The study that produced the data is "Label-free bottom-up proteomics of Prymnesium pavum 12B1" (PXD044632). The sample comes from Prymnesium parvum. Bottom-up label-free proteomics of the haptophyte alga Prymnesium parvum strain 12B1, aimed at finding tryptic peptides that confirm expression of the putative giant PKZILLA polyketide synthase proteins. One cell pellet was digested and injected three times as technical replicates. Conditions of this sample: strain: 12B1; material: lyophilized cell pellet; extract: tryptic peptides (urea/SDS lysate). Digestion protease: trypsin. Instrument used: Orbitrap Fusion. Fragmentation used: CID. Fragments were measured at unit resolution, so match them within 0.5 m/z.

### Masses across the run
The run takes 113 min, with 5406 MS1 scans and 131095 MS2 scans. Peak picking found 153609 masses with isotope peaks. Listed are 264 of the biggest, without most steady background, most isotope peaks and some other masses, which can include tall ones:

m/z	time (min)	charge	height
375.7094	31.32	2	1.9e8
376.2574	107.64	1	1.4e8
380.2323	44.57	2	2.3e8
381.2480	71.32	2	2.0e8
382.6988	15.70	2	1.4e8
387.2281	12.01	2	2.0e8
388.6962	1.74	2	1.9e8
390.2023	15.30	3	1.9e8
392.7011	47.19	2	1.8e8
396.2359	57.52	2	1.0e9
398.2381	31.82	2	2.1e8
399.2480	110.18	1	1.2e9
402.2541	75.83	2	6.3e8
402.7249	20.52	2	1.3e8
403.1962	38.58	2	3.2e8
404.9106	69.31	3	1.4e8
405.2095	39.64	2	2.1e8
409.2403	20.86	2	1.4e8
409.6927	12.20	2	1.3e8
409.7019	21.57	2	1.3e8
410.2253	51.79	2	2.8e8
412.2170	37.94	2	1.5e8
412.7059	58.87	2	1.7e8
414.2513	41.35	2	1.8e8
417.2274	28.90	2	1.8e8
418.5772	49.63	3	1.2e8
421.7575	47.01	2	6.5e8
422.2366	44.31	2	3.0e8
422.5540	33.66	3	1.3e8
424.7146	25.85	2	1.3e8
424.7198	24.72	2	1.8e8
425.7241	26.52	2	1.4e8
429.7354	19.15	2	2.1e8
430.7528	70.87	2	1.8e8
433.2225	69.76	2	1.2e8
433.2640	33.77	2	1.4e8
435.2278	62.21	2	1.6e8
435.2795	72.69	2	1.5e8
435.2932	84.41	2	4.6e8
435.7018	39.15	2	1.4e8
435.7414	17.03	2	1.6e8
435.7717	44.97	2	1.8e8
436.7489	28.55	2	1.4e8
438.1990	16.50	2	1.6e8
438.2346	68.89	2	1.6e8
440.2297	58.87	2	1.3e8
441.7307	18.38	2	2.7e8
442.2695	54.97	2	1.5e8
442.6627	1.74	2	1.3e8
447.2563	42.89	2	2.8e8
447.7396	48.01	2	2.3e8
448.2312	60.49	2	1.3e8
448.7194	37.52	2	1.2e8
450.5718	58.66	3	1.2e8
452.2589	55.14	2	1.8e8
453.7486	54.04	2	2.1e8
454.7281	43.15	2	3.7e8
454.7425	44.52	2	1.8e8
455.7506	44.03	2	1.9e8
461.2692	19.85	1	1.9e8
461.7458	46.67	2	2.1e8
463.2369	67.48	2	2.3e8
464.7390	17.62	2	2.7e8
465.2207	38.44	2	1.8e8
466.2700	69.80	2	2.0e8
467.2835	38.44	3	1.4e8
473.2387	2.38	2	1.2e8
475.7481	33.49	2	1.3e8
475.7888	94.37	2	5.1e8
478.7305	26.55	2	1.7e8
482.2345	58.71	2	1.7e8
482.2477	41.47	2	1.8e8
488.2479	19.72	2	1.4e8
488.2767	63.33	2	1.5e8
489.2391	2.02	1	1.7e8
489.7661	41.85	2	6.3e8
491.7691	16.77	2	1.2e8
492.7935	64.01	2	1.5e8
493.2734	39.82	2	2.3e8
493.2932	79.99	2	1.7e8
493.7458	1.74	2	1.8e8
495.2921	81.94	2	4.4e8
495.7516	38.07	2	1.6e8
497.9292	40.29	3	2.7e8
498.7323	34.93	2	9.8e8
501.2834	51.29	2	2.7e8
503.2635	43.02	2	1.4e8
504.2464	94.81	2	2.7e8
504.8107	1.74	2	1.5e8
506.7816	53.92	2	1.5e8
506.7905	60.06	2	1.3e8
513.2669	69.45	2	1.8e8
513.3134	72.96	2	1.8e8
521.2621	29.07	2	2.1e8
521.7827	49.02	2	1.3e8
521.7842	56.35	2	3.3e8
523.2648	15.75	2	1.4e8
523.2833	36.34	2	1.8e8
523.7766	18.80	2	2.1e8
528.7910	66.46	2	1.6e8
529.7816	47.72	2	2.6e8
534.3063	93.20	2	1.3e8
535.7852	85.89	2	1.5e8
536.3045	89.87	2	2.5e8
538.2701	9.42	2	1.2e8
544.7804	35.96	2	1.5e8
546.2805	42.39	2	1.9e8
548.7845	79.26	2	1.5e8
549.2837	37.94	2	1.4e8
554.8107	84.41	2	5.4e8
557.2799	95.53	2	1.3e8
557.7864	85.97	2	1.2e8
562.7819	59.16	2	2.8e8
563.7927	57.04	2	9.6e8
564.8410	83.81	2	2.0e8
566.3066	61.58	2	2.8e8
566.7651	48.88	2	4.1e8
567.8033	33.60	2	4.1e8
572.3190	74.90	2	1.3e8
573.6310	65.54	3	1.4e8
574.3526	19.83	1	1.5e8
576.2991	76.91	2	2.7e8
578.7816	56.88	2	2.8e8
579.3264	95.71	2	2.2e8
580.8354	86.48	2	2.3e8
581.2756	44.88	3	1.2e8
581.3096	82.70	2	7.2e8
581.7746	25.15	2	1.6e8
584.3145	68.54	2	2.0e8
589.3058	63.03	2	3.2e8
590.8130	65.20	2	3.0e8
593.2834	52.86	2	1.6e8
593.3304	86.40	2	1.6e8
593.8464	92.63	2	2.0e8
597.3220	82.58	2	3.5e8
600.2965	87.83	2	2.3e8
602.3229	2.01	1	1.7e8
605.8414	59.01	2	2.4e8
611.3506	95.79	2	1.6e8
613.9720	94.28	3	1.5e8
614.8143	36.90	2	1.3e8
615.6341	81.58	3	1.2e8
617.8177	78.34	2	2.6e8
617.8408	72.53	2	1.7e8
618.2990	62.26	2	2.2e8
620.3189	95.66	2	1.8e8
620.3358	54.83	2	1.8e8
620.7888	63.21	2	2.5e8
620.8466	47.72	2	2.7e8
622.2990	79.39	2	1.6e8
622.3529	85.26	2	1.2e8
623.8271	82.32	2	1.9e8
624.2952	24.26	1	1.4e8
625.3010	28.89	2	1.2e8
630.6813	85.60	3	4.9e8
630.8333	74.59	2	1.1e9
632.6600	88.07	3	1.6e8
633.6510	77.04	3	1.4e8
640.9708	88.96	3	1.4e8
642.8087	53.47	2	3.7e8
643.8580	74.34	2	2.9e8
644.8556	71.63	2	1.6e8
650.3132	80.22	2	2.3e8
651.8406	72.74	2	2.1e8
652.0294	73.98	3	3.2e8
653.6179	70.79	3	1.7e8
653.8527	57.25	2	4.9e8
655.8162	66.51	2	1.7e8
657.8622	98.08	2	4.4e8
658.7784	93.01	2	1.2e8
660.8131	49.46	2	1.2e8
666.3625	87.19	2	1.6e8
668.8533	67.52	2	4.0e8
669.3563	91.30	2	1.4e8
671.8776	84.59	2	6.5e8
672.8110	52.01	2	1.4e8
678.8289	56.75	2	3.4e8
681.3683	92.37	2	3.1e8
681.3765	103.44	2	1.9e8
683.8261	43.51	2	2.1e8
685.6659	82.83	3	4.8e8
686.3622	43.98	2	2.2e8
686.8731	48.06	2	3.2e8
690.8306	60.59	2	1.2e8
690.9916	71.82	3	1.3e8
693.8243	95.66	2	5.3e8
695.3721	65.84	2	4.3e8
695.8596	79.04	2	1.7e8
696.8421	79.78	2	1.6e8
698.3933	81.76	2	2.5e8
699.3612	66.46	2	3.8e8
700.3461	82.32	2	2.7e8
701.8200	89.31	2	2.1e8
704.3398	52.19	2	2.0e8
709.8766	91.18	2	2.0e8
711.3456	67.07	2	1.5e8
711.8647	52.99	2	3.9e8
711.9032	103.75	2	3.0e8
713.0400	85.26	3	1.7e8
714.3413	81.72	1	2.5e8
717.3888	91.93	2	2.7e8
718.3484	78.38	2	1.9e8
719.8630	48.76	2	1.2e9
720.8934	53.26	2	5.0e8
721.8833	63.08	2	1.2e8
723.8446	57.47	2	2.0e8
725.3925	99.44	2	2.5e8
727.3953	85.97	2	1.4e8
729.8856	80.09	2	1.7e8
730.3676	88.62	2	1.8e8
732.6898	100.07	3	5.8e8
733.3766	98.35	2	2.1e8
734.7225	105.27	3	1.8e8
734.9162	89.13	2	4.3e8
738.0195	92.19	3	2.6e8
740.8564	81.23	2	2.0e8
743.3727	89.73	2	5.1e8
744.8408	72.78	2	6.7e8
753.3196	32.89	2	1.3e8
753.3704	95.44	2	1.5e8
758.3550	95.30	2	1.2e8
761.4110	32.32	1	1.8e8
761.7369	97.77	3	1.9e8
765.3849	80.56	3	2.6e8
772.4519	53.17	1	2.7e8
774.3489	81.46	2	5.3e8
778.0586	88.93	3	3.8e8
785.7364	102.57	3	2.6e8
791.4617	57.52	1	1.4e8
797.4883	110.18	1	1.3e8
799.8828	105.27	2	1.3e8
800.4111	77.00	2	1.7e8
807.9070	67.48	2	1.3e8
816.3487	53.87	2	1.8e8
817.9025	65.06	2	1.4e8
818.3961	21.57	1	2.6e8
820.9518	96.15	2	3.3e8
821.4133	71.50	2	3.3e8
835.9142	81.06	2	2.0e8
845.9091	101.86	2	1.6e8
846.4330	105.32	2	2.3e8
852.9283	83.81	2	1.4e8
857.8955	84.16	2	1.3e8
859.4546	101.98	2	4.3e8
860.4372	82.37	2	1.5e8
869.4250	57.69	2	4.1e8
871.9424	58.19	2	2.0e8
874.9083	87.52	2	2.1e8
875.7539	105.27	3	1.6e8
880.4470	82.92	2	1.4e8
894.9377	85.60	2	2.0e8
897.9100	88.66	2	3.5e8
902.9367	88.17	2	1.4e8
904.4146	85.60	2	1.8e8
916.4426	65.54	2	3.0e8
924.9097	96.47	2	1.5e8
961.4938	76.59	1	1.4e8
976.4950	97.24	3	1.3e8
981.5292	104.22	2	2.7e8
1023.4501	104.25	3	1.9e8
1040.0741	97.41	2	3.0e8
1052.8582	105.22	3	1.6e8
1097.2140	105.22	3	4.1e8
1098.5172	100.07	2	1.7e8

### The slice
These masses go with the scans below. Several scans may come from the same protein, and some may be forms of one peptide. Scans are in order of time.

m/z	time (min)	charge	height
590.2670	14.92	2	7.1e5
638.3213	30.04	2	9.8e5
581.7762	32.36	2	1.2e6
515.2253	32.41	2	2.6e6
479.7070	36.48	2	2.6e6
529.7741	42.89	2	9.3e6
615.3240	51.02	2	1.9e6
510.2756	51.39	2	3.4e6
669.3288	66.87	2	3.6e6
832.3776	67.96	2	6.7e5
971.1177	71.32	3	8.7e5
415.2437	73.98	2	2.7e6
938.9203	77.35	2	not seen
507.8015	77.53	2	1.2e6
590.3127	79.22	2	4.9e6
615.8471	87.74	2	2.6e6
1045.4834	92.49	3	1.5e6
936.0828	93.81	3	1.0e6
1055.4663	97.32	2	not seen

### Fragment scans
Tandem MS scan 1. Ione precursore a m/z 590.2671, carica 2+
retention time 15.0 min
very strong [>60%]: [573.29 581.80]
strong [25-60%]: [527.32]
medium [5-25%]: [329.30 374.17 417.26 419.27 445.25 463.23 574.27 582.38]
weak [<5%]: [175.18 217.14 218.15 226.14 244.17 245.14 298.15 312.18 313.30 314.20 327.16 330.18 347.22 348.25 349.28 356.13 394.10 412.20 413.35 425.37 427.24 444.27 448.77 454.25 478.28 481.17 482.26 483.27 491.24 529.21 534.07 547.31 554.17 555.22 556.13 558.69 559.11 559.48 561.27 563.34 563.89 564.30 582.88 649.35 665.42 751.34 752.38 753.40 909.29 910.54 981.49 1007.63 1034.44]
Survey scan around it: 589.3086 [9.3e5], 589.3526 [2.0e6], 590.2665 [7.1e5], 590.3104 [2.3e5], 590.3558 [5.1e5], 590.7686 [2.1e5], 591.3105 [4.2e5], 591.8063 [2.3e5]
First choice: QAAGTSGEEAMK, probability 80% / another sequence or form, probability 20%
Assigned peaks:
  349.28 y3
  412.20 b5-NH3
  478.28 y4
  555.22 b7-H2O
  573.29 b7
  574.27 b7 iso1
  751.34 y7

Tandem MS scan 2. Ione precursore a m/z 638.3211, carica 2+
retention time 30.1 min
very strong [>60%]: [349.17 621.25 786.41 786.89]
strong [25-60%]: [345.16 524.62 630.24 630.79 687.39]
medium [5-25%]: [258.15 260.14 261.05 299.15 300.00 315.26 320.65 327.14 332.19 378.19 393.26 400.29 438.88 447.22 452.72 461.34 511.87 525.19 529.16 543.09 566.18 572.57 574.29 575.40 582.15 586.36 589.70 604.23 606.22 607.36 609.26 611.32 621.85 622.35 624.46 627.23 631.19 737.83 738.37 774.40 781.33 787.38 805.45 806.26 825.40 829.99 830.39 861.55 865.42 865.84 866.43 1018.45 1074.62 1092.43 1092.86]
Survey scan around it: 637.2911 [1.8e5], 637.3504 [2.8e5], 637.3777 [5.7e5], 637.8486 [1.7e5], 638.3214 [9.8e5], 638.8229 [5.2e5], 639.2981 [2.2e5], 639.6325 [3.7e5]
First choice: no reliable match

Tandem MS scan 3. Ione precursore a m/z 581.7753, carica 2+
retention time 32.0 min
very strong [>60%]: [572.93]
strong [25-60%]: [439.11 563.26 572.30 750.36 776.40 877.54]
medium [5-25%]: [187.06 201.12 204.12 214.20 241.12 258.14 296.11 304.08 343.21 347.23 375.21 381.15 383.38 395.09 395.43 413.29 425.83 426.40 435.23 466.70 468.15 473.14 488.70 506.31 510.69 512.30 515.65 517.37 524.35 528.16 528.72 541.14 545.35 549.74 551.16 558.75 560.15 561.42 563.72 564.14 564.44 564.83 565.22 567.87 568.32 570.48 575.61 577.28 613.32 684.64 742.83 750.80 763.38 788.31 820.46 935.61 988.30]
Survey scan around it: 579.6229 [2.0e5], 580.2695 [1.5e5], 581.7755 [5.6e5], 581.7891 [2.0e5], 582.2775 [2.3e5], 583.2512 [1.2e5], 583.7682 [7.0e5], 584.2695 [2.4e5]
First choice: AAAEGSVAMAER, probability 99%
Assigned peaks:
  214.20 b3
  304.08 y2
  343.21 b4
  375.21 y3
  506.31 y4
  510.69 y10(2+)
  568.32 b7-H2O
  572.93 precursor-H2O(2+)
  577.28 y5
  763.38 y7
  788.31 b9
  820.46 y8
  988.30 b11

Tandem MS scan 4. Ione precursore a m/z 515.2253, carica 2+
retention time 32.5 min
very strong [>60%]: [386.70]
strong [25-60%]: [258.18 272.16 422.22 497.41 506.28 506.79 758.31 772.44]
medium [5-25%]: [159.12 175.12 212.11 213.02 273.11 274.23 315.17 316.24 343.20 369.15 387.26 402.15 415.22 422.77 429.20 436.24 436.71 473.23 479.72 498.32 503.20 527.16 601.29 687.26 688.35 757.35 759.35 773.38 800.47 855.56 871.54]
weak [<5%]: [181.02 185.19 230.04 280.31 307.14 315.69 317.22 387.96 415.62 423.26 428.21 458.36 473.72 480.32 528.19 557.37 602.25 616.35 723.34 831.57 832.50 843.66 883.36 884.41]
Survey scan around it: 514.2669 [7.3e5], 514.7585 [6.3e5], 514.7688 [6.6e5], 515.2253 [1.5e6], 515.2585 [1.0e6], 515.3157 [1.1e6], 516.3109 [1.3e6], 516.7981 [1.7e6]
First choice: ASALC(cam)GYC(cam)K, probability 99%
Assigned peaks:
  159.12 b2
  212.11 b3-H2O
  230.04 b3
  307.14 y2
  315.17 a4
  343.20 b4
  436.24 y7(2+)
  479.72 y8(2+)
  503.20 b5
  506.28 precursor-H2O(2+)
  527.16 y4
  528.19 y4 iso1
  687.26 y5
  688.35 y5 iso1
  723.34 b7
  800.47 y6
  871.54 y7
  883.36 b8

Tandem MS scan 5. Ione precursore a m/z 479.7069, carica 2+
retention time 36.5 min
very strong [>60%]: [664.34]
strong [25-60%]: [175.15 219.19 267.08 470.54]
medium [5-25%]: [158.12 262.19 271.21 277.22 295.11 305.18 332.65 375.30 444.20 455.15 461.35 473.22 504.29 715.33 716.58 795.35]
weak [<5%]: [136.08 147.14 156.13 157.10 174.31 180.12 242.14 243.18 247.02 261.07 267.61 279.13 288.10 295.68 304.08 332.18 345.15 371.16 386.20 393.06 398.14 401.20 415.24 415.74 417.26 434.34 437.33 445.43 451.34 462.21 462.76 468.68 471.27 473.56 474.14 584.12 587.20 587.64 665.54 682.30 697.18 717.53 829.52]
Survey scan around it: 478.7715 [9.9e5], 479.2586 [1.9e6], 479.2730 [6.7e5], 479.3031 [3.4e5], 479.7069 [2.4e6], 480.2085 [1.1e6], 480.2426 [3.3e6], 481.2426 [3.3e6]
First choice: YMC(cam)EISR, probability 99%
Assigned peaks:
  158.12 y1-NH3
  175.15 y1
  262.19 y2
  267.08 a2
  277.22 b2-H2O
  295.11 b2
  332.65 y5(2+)
  375.30 y3
  398.14 y6(2+)
  455.15 b3
  470.54 precursor-H2O(2+)
  504.29 y4
  584.12 b4
  664.34 y5
  795.35 y6

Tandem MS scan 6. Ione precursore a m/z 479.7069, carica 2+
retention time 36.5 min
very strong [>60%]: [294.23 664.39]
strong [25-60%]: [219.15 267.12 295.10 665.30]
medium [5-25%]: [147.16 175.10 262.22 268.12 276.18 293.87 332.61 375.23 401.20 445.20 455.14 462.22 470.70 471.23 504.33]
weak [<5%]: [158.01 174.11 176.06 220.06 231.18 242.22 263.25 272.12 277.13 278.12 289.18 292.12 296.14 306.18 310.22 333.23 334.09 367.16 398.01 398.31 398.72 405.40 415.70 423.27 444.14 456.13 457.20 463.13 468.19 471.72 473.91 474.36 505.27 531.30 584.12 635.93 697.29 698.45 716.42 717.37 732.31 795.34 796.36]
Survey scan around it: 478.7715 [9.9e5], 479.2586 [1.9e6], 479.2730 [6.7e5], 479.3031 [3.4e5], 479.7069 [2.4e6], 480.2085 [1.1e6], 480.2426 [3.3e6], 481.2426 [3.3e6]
Same precursor as scan 5 and at about the same time. The peaks in common include that scan's b4, y1, y2, y3, y4, y5, y5(2+) and y6.
First choice: YMC(cam)EISR, probability 99%
Assigned peaks:
  175.10 y1
  262.22 y2
  267.12 a2
  332.61 y5(2+)
  375.23 y3
  455.14 b3
  456.13 b3 iso1
  470.70 precursor-H2O(2+)
  504.33 y4
  505.27 y4 iso1
  584.12 b4
  664.39 y5
  665.30 y5 iso1
  697.29 b5
  795.34 y6
  796.36 y6 iso1

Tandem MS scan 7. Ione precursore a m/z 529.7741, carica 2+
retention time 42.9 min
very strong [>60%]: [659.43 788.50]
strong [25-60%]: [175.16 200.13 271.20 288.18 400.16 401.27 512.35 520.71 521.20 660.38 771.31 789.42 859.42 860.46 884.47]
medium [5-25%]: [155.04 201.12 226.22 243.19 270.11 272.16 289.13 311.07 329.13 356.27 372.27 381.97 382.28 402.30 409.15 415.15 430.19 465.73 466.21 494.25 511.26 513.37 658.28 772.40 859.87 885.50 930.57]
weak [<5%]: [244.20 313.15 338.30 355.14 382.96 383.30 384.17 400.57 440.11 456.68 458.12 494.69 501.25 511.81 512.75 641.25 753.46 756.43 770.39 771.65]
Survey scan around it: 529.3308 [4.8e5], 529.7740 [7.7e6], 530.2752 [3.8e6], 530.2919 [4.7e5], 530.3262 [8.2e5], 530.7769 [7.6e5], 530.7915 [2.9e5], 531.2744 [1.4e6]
First choice: none found

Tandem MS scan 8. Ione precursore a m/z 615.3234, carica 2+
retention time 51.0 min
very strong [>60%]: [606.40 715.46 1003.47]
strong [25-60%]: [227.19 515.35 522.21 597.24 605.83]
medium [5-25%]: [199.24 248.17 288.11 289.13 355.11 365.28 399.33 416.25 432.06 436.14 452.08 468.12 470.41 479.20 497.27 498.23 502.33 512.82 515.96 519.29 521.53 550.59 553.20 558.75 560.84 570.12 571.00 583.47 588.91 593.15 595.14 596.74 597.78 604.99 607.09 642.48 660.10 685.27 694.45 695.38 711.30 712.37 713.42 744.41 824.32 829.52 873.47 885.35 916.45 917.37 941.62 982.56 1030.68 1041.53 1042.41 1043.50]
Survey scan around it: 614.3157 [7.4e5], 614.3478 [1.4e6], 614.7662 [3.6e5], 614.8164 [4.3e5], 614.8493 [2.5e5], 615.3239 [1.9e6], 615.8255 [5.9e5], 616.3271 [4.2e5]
First choice: LLSSNPVSDAAR, probability 99%
Assigned peaks:
  199.24 a2
  227.19 b2
  497.27 b5-H2O
  498.23 b5-NH3
  502.33 y10(2+) or y5-NH3
  515.35 b5
  519.29 y5
  558.75 y11(2+)
  606.40 precursor-H2O(2+)
  694.45 b7-NH3
  715.46 y7
  829.52 y8
  916.45 y9
  1003.47 y10

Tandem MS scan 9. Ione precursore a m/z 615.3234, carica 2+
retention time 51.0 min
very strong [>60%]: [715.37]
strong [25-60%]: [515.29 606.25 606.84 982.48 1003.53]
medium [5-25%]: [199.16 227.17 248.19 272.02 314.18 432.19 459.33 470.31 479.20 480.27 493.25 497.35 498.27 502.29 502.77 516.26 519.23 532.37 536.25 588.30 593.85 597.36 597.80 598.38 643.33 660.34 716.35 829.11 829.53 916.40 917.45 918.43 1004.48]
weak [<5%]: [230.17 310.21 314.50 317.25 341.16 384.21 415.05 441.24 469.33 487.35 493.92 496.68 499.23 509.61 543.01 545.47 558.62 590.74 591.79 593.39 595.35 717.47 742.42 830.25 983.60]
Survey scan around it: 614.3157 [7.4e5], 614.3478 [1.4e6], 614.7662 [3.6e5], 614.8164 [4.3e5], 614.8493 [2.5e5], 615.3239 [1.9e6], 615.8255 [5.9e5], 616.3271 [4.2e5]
Same precursor as scan 8 and at about the same time. Recurring here: that scan's b2, b5, y5, y7, y8, y9 and y10.
First choice: LLSSNPVSDAAR, probability 99%
Assigned peaks:
  199.16 a2
  227.17 b2
  314.18 b3
  317.25 y3
  432.19 y4
  487.35 a5
  497.35 b5-H2O
  498.27 b5-NH3
  499.23 b5-NH3 iso1
  502.29 y10(2+) or y5-NH3
  515.29 b5
  516.26 b5 iso1
  519.23 y5
  595.35 b6-NH3
  606.25 precursor-H2O(2+)
  715.37 y7
  716.35 y7 iso1
  829.53 y8
  916.40 y9
  1003.53 y10
  1004.48 y10 iso1

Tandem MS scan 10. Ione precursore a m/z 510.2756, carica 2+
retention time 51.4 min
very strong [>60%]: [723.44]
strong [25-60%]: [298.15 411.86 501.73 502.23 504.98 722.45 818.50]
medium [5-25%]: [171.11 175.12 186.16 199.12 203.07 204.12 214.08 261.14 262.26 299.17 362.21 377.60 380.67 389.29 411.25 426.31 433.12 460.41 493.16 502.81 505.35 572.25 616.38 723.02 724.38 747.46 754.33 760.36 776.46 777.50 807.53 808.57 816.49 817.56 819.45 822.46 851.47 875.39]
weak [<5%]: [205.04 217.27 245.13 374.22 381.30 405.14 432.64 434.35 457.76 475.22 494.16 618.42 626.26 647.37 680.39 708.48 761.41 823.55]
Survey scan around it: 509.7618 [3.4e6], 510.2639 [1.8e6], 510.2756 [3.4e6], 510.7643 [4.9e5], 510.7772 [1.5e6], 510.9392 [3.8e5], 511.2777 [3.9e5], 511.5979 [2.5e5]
First choice: none found

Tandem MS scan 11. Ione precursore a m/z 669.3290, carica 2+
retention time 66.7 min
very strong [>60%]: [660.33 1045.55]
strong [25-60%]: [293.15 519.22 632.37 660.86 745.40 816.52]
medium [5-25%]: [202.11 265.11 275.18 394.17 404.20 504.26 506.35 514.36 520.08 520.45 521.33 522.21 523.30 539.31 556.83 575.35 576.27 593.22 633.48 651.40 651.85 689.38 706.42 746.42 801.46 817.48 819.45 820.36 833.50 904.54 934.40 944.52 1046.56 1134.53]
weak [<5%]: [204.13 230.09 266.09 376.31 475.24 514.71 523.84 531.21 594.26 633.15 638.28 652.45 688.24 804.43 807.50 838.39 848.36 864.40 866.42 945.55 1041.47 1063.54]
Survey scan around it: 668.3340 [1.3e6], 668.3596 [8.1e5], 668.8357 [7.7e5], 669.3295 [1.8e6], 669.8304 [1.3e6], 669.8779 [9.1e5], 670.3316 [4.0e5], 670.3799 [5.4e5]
First choice: YETQALLDEAGK, probability 99%
Assigned peaks:
  204.13 y2
  265.11 a2
  293.15 b2
  394.17 b3
  404.20 y4
  504.26 b4-H2O
  519.22 y5
  520.08 y5 iso1
  522.21 b4
  523.30 y10(2+)
  575.35 b5-H2O
  576.27 b5-NH3
  593.22 b5
  594.26 b5 iso1
  632.37 y6
  660.33 precursor-H2O(2+)
  688.24 b6-H2O
  689.38 b6-NH3
  706.42 b6
  745.40 y7
  746.42 y7 iso1
  801.46 b7-H2O
  816.52 y8
  817.48 y8 iso1
  819.45 b7
  820.36 b7 iso1
  934.40 b8
  944.52 y9
  945.55 y9 iso1
  1045.55 y10
  1046.56 y10 iso1
  1063.54 b9
  1134.53 b10

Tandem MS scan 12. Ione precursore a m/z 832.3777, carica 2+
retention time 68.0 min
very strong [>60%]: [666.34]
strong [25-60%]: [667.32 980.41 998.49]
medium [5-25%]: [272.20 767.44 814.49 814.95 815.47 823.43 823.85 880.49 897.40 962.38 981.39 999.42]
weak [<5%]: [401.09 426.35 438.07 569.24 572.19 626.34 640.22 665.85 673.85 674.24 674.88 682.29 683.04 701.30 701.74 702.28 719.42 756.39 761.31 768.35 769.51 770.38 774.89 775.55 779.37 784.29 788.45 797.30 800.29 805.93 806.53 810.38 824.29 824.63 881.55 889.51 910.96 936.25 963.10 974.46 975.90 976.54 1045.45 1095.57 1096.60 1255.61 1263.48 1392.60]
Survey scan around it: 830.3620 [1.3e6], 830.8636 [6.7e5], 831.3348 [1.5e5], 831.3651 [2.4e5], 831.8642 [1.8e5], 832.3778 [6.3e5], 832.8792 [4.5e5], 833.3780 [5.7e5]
First choice: C(cam)TFC(cam)GGTLTPPAEPR, probability 99%
Assigned peaks:
  272.20 y2
  401.09 y3
  626.34 b5
  666.34 y6
  667.32 y6 iso1
  756.39 a7
  767.44 y7
  768.35 y7 iso1
  784.29 b7
  823.43 precursor-H2O(2+)
  880.49 y8
  881.55 y8 iso1
  897.40 b8
  980.41 b9-H2O
  981.39 b9-H2O iso1
  998.49 b9
  999.42 b9 iso1
  1255.61 y12
  1263.48 b12
  1392.60 b13

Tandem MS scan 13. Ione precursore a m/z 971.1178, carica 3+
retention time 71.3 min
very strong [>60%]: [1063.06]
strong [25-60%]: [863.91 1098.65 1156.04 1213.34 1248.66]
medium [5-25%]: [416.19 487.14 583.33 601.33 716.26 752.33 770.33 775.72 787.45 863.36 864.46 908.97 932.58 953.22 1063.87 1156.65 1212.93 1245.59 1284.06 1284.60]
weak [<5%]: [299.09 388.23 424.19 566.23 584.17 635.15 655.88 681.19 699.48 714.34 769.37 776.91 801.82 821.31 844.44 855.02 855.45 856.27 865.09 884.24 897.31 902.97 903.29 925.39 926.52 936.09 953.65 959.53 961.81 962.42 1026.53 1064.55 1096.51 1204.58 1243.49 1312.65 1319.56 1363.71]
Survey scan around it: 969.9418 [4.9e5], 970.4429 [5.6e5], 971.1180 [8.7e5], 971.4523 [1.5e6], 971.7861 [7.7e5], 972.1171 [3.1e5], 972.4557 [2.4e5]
First choice: VSSAAANDAPADEALTDSEEPREELPAR, probability 90%
Assigned peaks:
  416.19 b5
  487.14 b6
  583.33 b7-H2O
  601.33 b7
  716.26 b8
  769.37 b9-H2O
  770.33 b9-NH3
  787.45 b9
  884.24 b10
  1063.06 y19(2+)
  1096.51 y9
  1098.65 y20(2+)
  1156.04 y21(2+)
  1213.34 y22(2+)
  1248.66 y23(2+)
  1284.06 y24(2+)
  1312.65 y11
  1319.56 y25(2+)

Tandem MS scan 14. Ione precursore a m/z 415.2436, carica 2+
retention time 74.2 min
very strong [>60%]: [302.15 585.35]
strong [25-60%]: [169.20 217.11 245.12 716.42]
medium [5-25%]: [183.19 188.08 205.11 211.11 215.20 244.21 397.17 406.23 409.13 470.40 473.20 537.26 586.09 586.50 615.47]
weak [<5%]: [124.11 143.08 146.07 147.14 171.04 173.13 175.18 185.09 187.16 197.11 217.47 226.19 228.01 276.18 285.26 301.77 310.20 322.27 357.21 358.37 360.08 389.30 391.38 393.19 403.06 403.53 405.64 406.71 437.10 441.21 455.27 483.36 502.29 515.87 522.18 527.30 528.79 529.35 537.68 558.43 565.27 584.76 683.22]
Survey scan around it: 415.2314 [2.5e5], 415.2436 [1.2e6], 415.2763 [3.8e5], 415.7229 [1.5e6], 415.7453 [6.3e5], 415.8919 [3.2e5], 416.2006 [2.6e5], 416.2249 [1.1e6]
First choice: IMDLIPK, probability 99%
Assigned peaks:
  217.11 a2
  244.21 y2
  245.12 b2
  357.21 y3
  358.37 y3 iso1
  360.08 b3
  406.23 precursor-H2O(2+)
  470.40 y4
  473.20 b4
  585.35 y5
  716.42 y6

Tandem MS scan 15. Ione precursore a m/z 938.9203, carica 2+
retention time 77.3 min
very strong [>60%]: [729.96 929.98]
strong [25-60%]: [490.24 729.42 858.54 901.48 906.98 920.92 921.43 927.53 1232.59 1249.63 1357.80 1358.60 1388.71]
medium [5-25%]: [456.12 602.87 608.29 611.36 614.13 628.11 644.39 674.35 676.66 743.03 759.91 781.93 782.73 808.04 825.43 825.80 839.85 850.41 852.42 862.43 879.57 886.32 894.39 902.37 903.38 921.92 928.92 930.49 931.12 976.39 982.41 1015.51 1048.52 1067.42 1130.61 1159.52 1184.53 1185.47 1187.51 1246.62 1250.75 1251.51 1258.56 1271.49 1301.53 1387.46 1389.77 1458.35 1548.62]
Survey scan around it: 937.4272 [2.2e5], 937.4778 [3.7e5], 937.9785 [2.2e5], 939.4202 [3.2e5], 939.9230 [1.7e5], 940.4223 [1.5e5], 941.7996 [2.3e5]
First choice: VQTC(cam)GGGSDNPQWMALR, probability 99%
Assigned peaks:
  490.24 y4
  825.43 y15(2+)
  862.43 b9
  901.48 y7
  902.37 y7 iso1
  929.98 precursor-H2O(2+)
  976.39 b10
  1015.51 y8
  1130.61 y9
  1184.53 b12-NH3
  1185.47 b12-NH3 iso1
  1387.46 b13
  1388.71 y13
  1389.77 y13 iso1
  1548.62 y14

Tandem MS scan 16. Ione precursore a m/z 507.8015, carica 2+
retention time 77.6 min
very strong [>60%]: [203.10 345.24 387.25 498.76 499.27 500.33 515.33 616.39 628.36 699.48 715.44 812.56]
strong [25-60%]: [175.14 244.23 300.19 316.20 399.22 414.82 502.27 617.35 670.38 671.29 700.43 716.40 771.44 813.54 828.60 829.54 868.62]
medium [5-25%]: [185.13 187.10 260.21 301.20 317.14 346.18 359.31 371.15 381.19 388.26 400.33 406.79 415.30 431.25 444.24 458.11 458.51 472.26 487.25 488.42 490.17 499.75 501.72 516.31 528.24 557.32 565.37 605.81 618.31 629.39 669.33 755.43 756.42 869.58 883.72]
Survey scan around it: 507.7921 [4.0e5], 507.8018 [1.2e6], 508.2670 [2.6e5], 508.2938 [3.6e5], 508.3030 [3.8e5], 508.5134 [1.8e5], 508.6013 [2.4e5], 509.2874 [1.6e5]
First choice: MAIAIGLTPK, probability 99%
Assigned peaks:
  175.14 a2
  185.13 b2-H2O
  203.10 b2
  244.23 y2
  316.20 b3
  345.24 y3
  359.31 a4
  387.25 b4
  388.26 b4 iso1
  406.79 y8(2+)
  498.76 precursor-H2O(2+)
  515.33 y5
  516.31 y5 iso1
  557.32 b6
  628.36 y6
  629.39 y6 iso1
  670.38 b7
  671.29 b7 iso1
  699.48 y7
  700.43 y7 iso1
  771.44 b8
  812.56 y8
  813.54 y8 iso1
  868.62 b9
  869.58 b9 iso1
  883.72 y9

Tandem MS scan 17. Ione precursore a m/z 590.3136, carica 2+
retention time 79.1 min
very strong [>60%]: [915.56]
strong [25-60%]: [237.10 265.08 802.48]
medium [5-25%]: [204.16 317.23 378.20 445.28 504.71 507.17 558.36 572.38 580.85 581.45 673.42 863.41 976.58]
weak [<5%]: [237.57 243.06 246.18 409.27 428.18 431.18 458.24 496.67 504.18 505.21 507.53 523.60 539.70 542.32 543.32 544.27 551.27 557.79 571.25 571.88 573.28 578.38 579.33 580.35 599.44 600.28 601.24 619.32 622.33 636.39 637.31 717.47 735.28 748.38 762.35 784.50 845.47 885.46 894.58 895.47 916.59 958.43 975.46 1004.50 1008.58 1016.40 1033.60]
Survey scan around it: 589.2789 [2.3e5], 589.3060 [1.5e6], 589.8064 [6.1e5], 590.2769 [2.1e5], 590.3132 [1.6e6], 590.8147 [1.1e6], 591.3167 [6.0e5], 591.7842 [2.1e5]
First choice: TYIEDLQLGK, probability 99%
Assigned peaks:
  204.16 y2
  237.10 a2
  265.08 b2
  317.23 y3
  378.20 b3
  445.28 y4
  458.24 y8(2+)
  507.17 b4
  558.36 y5
  581.45 precursor-H2O(2+)
  622.33 b5
  673.42 y6
  717.47 b6-H2O
  735.28 b6
  802.48 y7
  863.41 b7
  915.56 y8
  916.59 y8 iso1
  958.43 b8-H2O
  976.58 b8
  1033.60 b9

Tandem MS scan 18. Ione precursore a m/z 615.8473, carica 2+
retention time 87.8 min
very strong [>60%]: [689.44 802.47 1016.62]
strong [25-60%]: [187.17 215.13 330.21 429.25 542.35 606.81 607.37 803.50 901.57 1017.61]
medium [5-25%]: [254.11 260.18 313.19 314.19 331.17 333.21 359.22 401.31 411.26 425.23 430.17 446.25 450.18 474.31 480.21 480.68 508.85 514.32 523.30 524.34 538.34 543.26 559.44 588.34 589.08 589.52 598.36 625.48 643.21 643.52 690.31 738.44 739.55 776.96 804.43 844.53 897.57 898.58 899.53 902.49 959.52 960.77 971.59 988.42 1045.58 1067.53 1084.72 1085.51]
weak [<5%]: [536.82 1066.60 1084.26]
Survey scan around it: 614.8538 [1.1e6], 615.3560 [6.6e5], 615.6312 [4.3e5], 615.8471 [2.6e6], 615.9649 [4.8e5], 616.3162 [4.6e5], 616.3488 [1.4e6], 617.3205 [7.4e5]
First choice: TLDVLTNDVLK, probability 99%
Assigned peaks:
  187.17 a2
  215.13 b2
  260.18 y2
  313.19 b3-NH3
  330.21 b3
  359.22 y3
  401.31 a4
  411.26 b4-H2O
  429.25 b4
  430.17 b4 iso1
  474.31 y4
  508.85 y9(2+)
  514.32 a5
  524.34 b5-H2O
  542.35 b5
  543.26 b5 iso1
  588.34 y5
  606.81 precursor-H2O(2+)
  625.48 b6-H2O
  643.52 b6
  689.44 y6
  690.31 y6 iso1
  802.47 y7
  803.50 y7 iso1
  901.57 y8
  902.49 y8 iso1
  971.59 b9
  1016.62 y9
  1017.61 y9 iso1
  1066.60 b10-H2O
  1067.53 b10-NH3
  1084.72 b10

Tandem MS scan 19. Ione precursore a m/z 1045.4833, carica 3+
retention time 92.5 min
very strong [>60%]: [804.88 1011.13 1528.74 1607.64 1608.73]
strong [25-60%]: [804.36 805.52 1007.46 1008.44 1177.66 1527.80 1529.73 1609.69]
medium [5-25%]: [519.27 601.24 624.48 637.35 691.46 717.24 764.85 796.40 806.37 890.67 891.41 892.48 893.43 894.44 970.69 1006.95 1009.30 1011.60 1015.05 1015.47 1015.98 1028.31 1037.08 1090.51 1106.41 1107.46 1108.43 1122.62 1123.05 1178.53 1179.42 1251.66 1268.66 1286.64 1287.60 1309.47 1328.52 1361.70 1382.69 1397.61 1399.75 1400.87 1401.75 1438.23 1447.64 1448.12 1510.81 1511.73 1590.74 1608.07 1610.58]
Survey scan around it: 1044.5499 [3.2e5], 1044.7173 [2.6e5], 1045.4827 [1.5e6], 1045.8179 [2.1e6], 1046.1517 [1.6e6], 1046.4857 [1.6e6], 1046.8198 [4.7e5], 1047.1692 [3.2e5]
First choice: LKPGQLLDTDMDTVPDSMAVDSNGDGTVDK, probability 90%
Assigned peaks:
  519.27 y5
  637.35 b6
  691.46 y7
  764.85 b14(2+)
  804.36 y16(2+)
  805.52 y8
  806.37 y8 iso1
  892.48 y9
  970.69 b18-H2O(2+)
  1007.46 y10
  1015.05 b19(2+)
  1106.41 y11
  1177.66 y12
  1178.53 y12 iso1
  1438.23 y28-H2O(2+)
  1447.64 y28(2+)
  1510.81 y15 or b14-NH3
  1527.80 b14
  1590.74 y16-NH3
  1607.64 y16

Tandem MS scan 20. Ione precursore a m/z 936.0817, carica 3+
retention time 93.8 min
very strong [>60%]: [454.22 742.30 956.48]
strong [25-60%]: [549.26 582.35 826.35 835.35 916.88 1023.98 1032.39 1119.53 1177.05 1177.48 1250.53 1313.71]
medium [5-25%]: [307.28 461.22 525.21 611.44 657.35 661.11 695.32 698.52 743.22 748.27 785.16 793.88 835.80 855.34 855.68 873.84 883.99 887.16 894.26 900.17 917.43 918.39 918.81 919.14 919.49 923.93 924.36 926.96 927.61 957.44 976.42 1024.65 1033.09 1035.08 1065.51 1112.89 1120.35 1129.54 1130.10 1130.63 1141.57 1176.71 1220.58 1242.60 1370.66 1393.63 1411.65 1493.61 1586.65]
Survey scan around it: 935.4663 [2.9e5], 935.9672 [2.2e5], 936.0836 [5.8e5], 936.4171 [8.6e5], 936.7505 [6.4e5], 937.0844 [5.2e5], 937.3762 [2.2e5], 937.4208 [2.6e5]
First choice: LPQGSQSC(cam)SSPLAGDTTYTLC(cam)GAFC(cam)K, probability 99%
Assigned peaks:
  307.28 y2
  454.22 y3
  525.21 y4
  582.35 y5
  657.35 b13(2+)
  742.30 y6
  743.22 y6 iso1
  793.88 b16(2+)
  855.34 y7
  956.48 y8
  957.44 y8 iso1
  976.42 b19(2+)
  1023.98 b20-H2O(2+)
  1032.39 b10
  1033.09 b20(2+)
  1112.89 b21(2+)
  1119.53 y9
  1120.35 y9 iso1
  1129.54 b11
  1141.57 b22(2+)
  1177.05 b23(2+)
  1220.58 y10
  1242.60 b12
  1250.53 b24(2+)
  1313.71 b13
  1370.66 b14
  1493.61 y13
  1586.65 b16

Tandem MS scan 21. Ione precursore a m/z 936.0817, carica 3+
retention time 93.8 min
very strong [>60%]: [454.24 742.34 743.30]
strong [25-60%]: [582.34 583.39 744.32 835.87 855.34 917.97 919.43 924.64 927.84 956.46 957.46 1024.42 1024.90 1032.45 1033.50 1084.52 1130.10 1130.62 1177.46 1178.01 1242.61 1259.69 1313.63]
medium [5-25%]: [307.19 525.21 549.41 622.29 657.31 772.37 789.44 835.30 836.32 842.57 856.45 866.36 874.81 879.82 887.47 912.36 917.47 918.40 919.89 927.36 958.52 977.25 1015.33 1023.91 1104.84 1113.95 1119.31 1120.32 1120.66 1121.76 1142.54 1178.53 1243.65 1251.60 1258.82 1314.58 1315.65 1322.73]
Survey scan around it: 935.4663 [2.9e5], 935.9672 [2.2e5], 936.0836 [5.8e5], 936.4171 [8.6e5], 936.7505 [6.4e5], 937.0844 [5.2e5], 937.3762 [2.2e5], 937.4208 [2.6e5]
Same precursor as scan 20 and at about the same time. Recurring here: scan 20's b23(2+), y2, y3, y4, y5, y6, y7 and y8.
First choice: LPQGSQSC(cam)SSPLAGDTTYTLC(cam)GAFC(cam)K, probability 90%
Assigned peaks:
  307.19 y2
  454.24 y3
  525.21 y4
  582.34 y5
  657.31 b13(2+)
  742.34 y6
  855.34 y7
  856.45 y7 iso1
  927.36 b9-H2O
  956.46 y8
  1032.45 b10
  1177.46 b23(2+)
  1242.61 b12
  1243.65 b12 iso1
  1313.63 b13
  1314.58 b13 iso1

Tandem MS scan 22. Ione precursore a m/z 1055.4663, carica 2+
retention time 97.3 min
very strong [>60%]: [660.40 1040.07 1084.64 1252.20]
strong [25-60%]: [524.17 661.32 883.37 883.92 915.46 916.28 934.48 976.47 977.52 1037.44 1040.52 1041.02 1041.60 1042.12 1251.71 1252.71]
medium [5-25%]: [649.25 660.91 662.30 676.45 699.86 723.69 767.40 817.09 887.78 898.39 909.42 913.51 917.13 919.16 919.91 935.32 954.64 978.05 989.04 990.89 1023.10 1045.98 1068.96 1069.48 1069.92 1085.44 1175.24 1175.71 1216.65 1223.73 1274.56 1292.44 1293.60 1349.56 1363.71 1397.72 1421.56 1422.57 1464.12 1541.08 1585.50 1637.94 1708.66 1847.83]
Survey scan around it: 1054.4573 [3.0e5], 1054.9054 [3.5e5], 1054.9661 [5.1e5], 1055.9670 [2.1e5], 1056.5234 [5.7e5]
First choice: MGVIASEEEDNPVDVFDDK selected as M+1, probability 85% / another sequence or form, probability 15%
Assigned peaks:
  524.17 y4
  817.09 b8
  934.48 y8
  935.32 y8 iso1
  1045.98 precursor-H2O(2+)
  1274.56 y11-H2O
  1292.44 y11
  1293.60 y11 iso1
  1421.56 y12
  1422.57 y12 iso1
  1585.50 b15
  1708.66 y15
  1847.83 b17

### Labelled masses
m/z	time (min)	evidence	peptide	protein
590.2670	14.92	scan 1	QAAGTSGEEAMK (uncertain)	Carbohydrate kinase FGGY C-terminal domain-containing protein (A0AB34IXG6), if the peptide is right
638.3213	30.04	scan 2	unknown	-
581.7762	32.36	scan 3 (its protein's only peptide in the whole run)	AAAEGSVAMAER	Uncharacterized protein (A0AB34JPA9) (rests on one peptide)
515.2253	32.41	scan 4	ASALC(cam)GYC(cam)K	Uncharacterized protein (A0AB34JD40)
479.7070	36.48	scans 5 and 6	YMC(cam)EISR	fructose-bisphosphatase (A0AB34IX64)
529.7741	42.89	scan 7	unknown	-
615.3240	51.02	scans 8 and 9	LLSSNPVSDAAR	Carbohydrate kinase FGGY C-terminal domain-containing protein (A0AB34IXG6)
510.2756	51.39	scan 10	unknown	-
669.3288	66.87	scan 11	YETQALLDEAGK	fructose-bisphosphatase (A0AB34IX64)
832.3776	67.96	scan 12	C(cam)TFC(cam)GGTLTPPAEPR	Uncharacterized protein (A0AB34JD40)
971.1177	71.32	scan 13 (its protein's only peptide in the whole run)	VSSAAANDAPADEALTDSEEPREELPAR	Uncharacterized protein (A0AB34J0B8) (rests on one peptide)
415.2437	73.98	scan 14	IMDLIPK	fructose-bisphosphatase (A0AB34IX64)
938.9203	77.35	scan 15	VQTC(cam)GGGSDNPQWMALR	Carbohydrate kinase FGGY C-terminal domain-containing protein (A0AB34IXG6)
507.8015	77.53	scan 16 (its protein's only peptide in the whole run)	MAIAIGLTPK	Uncharacterized protein (A0AB34ITW6) (rests on one peptide)
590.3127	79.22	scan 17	TYIEDLQLGK	fructose-bisphosphatase (A0AB34IX64)
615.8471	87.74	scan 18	TLDVLTNDVLK	fructose-bisphosphatase (A0AB34IX64)
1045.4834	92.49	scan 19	LKPGQLLDTDMDTVPDSMAVDSNGDGTVDK	fructose-bisphosphatase (A0AB34IX64)
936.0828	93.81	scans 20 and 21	LPQGSQSC(cam)SSPLAGDTTYTLC(cam)GAFC(cam)K	Uncharacterized protein (A0AB34JD40)
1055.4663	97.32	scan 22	MGVIASEEEDNPVDVFDDK selected as M+1	fructose-bisphosphatase (A0AB34IX64)

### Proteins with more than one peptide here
- Scans 4, 12, 20 and 21: 3 peptides of Uncharacterized protein (AB1Y20_023389, A0AB34JD40). These scans cover residues 14-39, 43-51 and 55-69 of its 184 residues.
- Scans 5, 6, 11, 14, 17, 18, 19 and 22: 7 peptides of fructose-bisphosphatase (AB1Y20_004651, A0AB34IX64). These scans cover residues 56-62, 115-125, 134-152, 157-168, 311-320, 389-395 and 443-472 of its 482 residues.
- Scans 8, 9 and 15: 2 peptides of Carbohydrate kinase FGGY C-terminal domain-containing protein (AB1Y20_004797, A0AB34IXG6). These scans cover residues 294-305 and 420-436 of its 463 residues. Scan 1 may belong here too.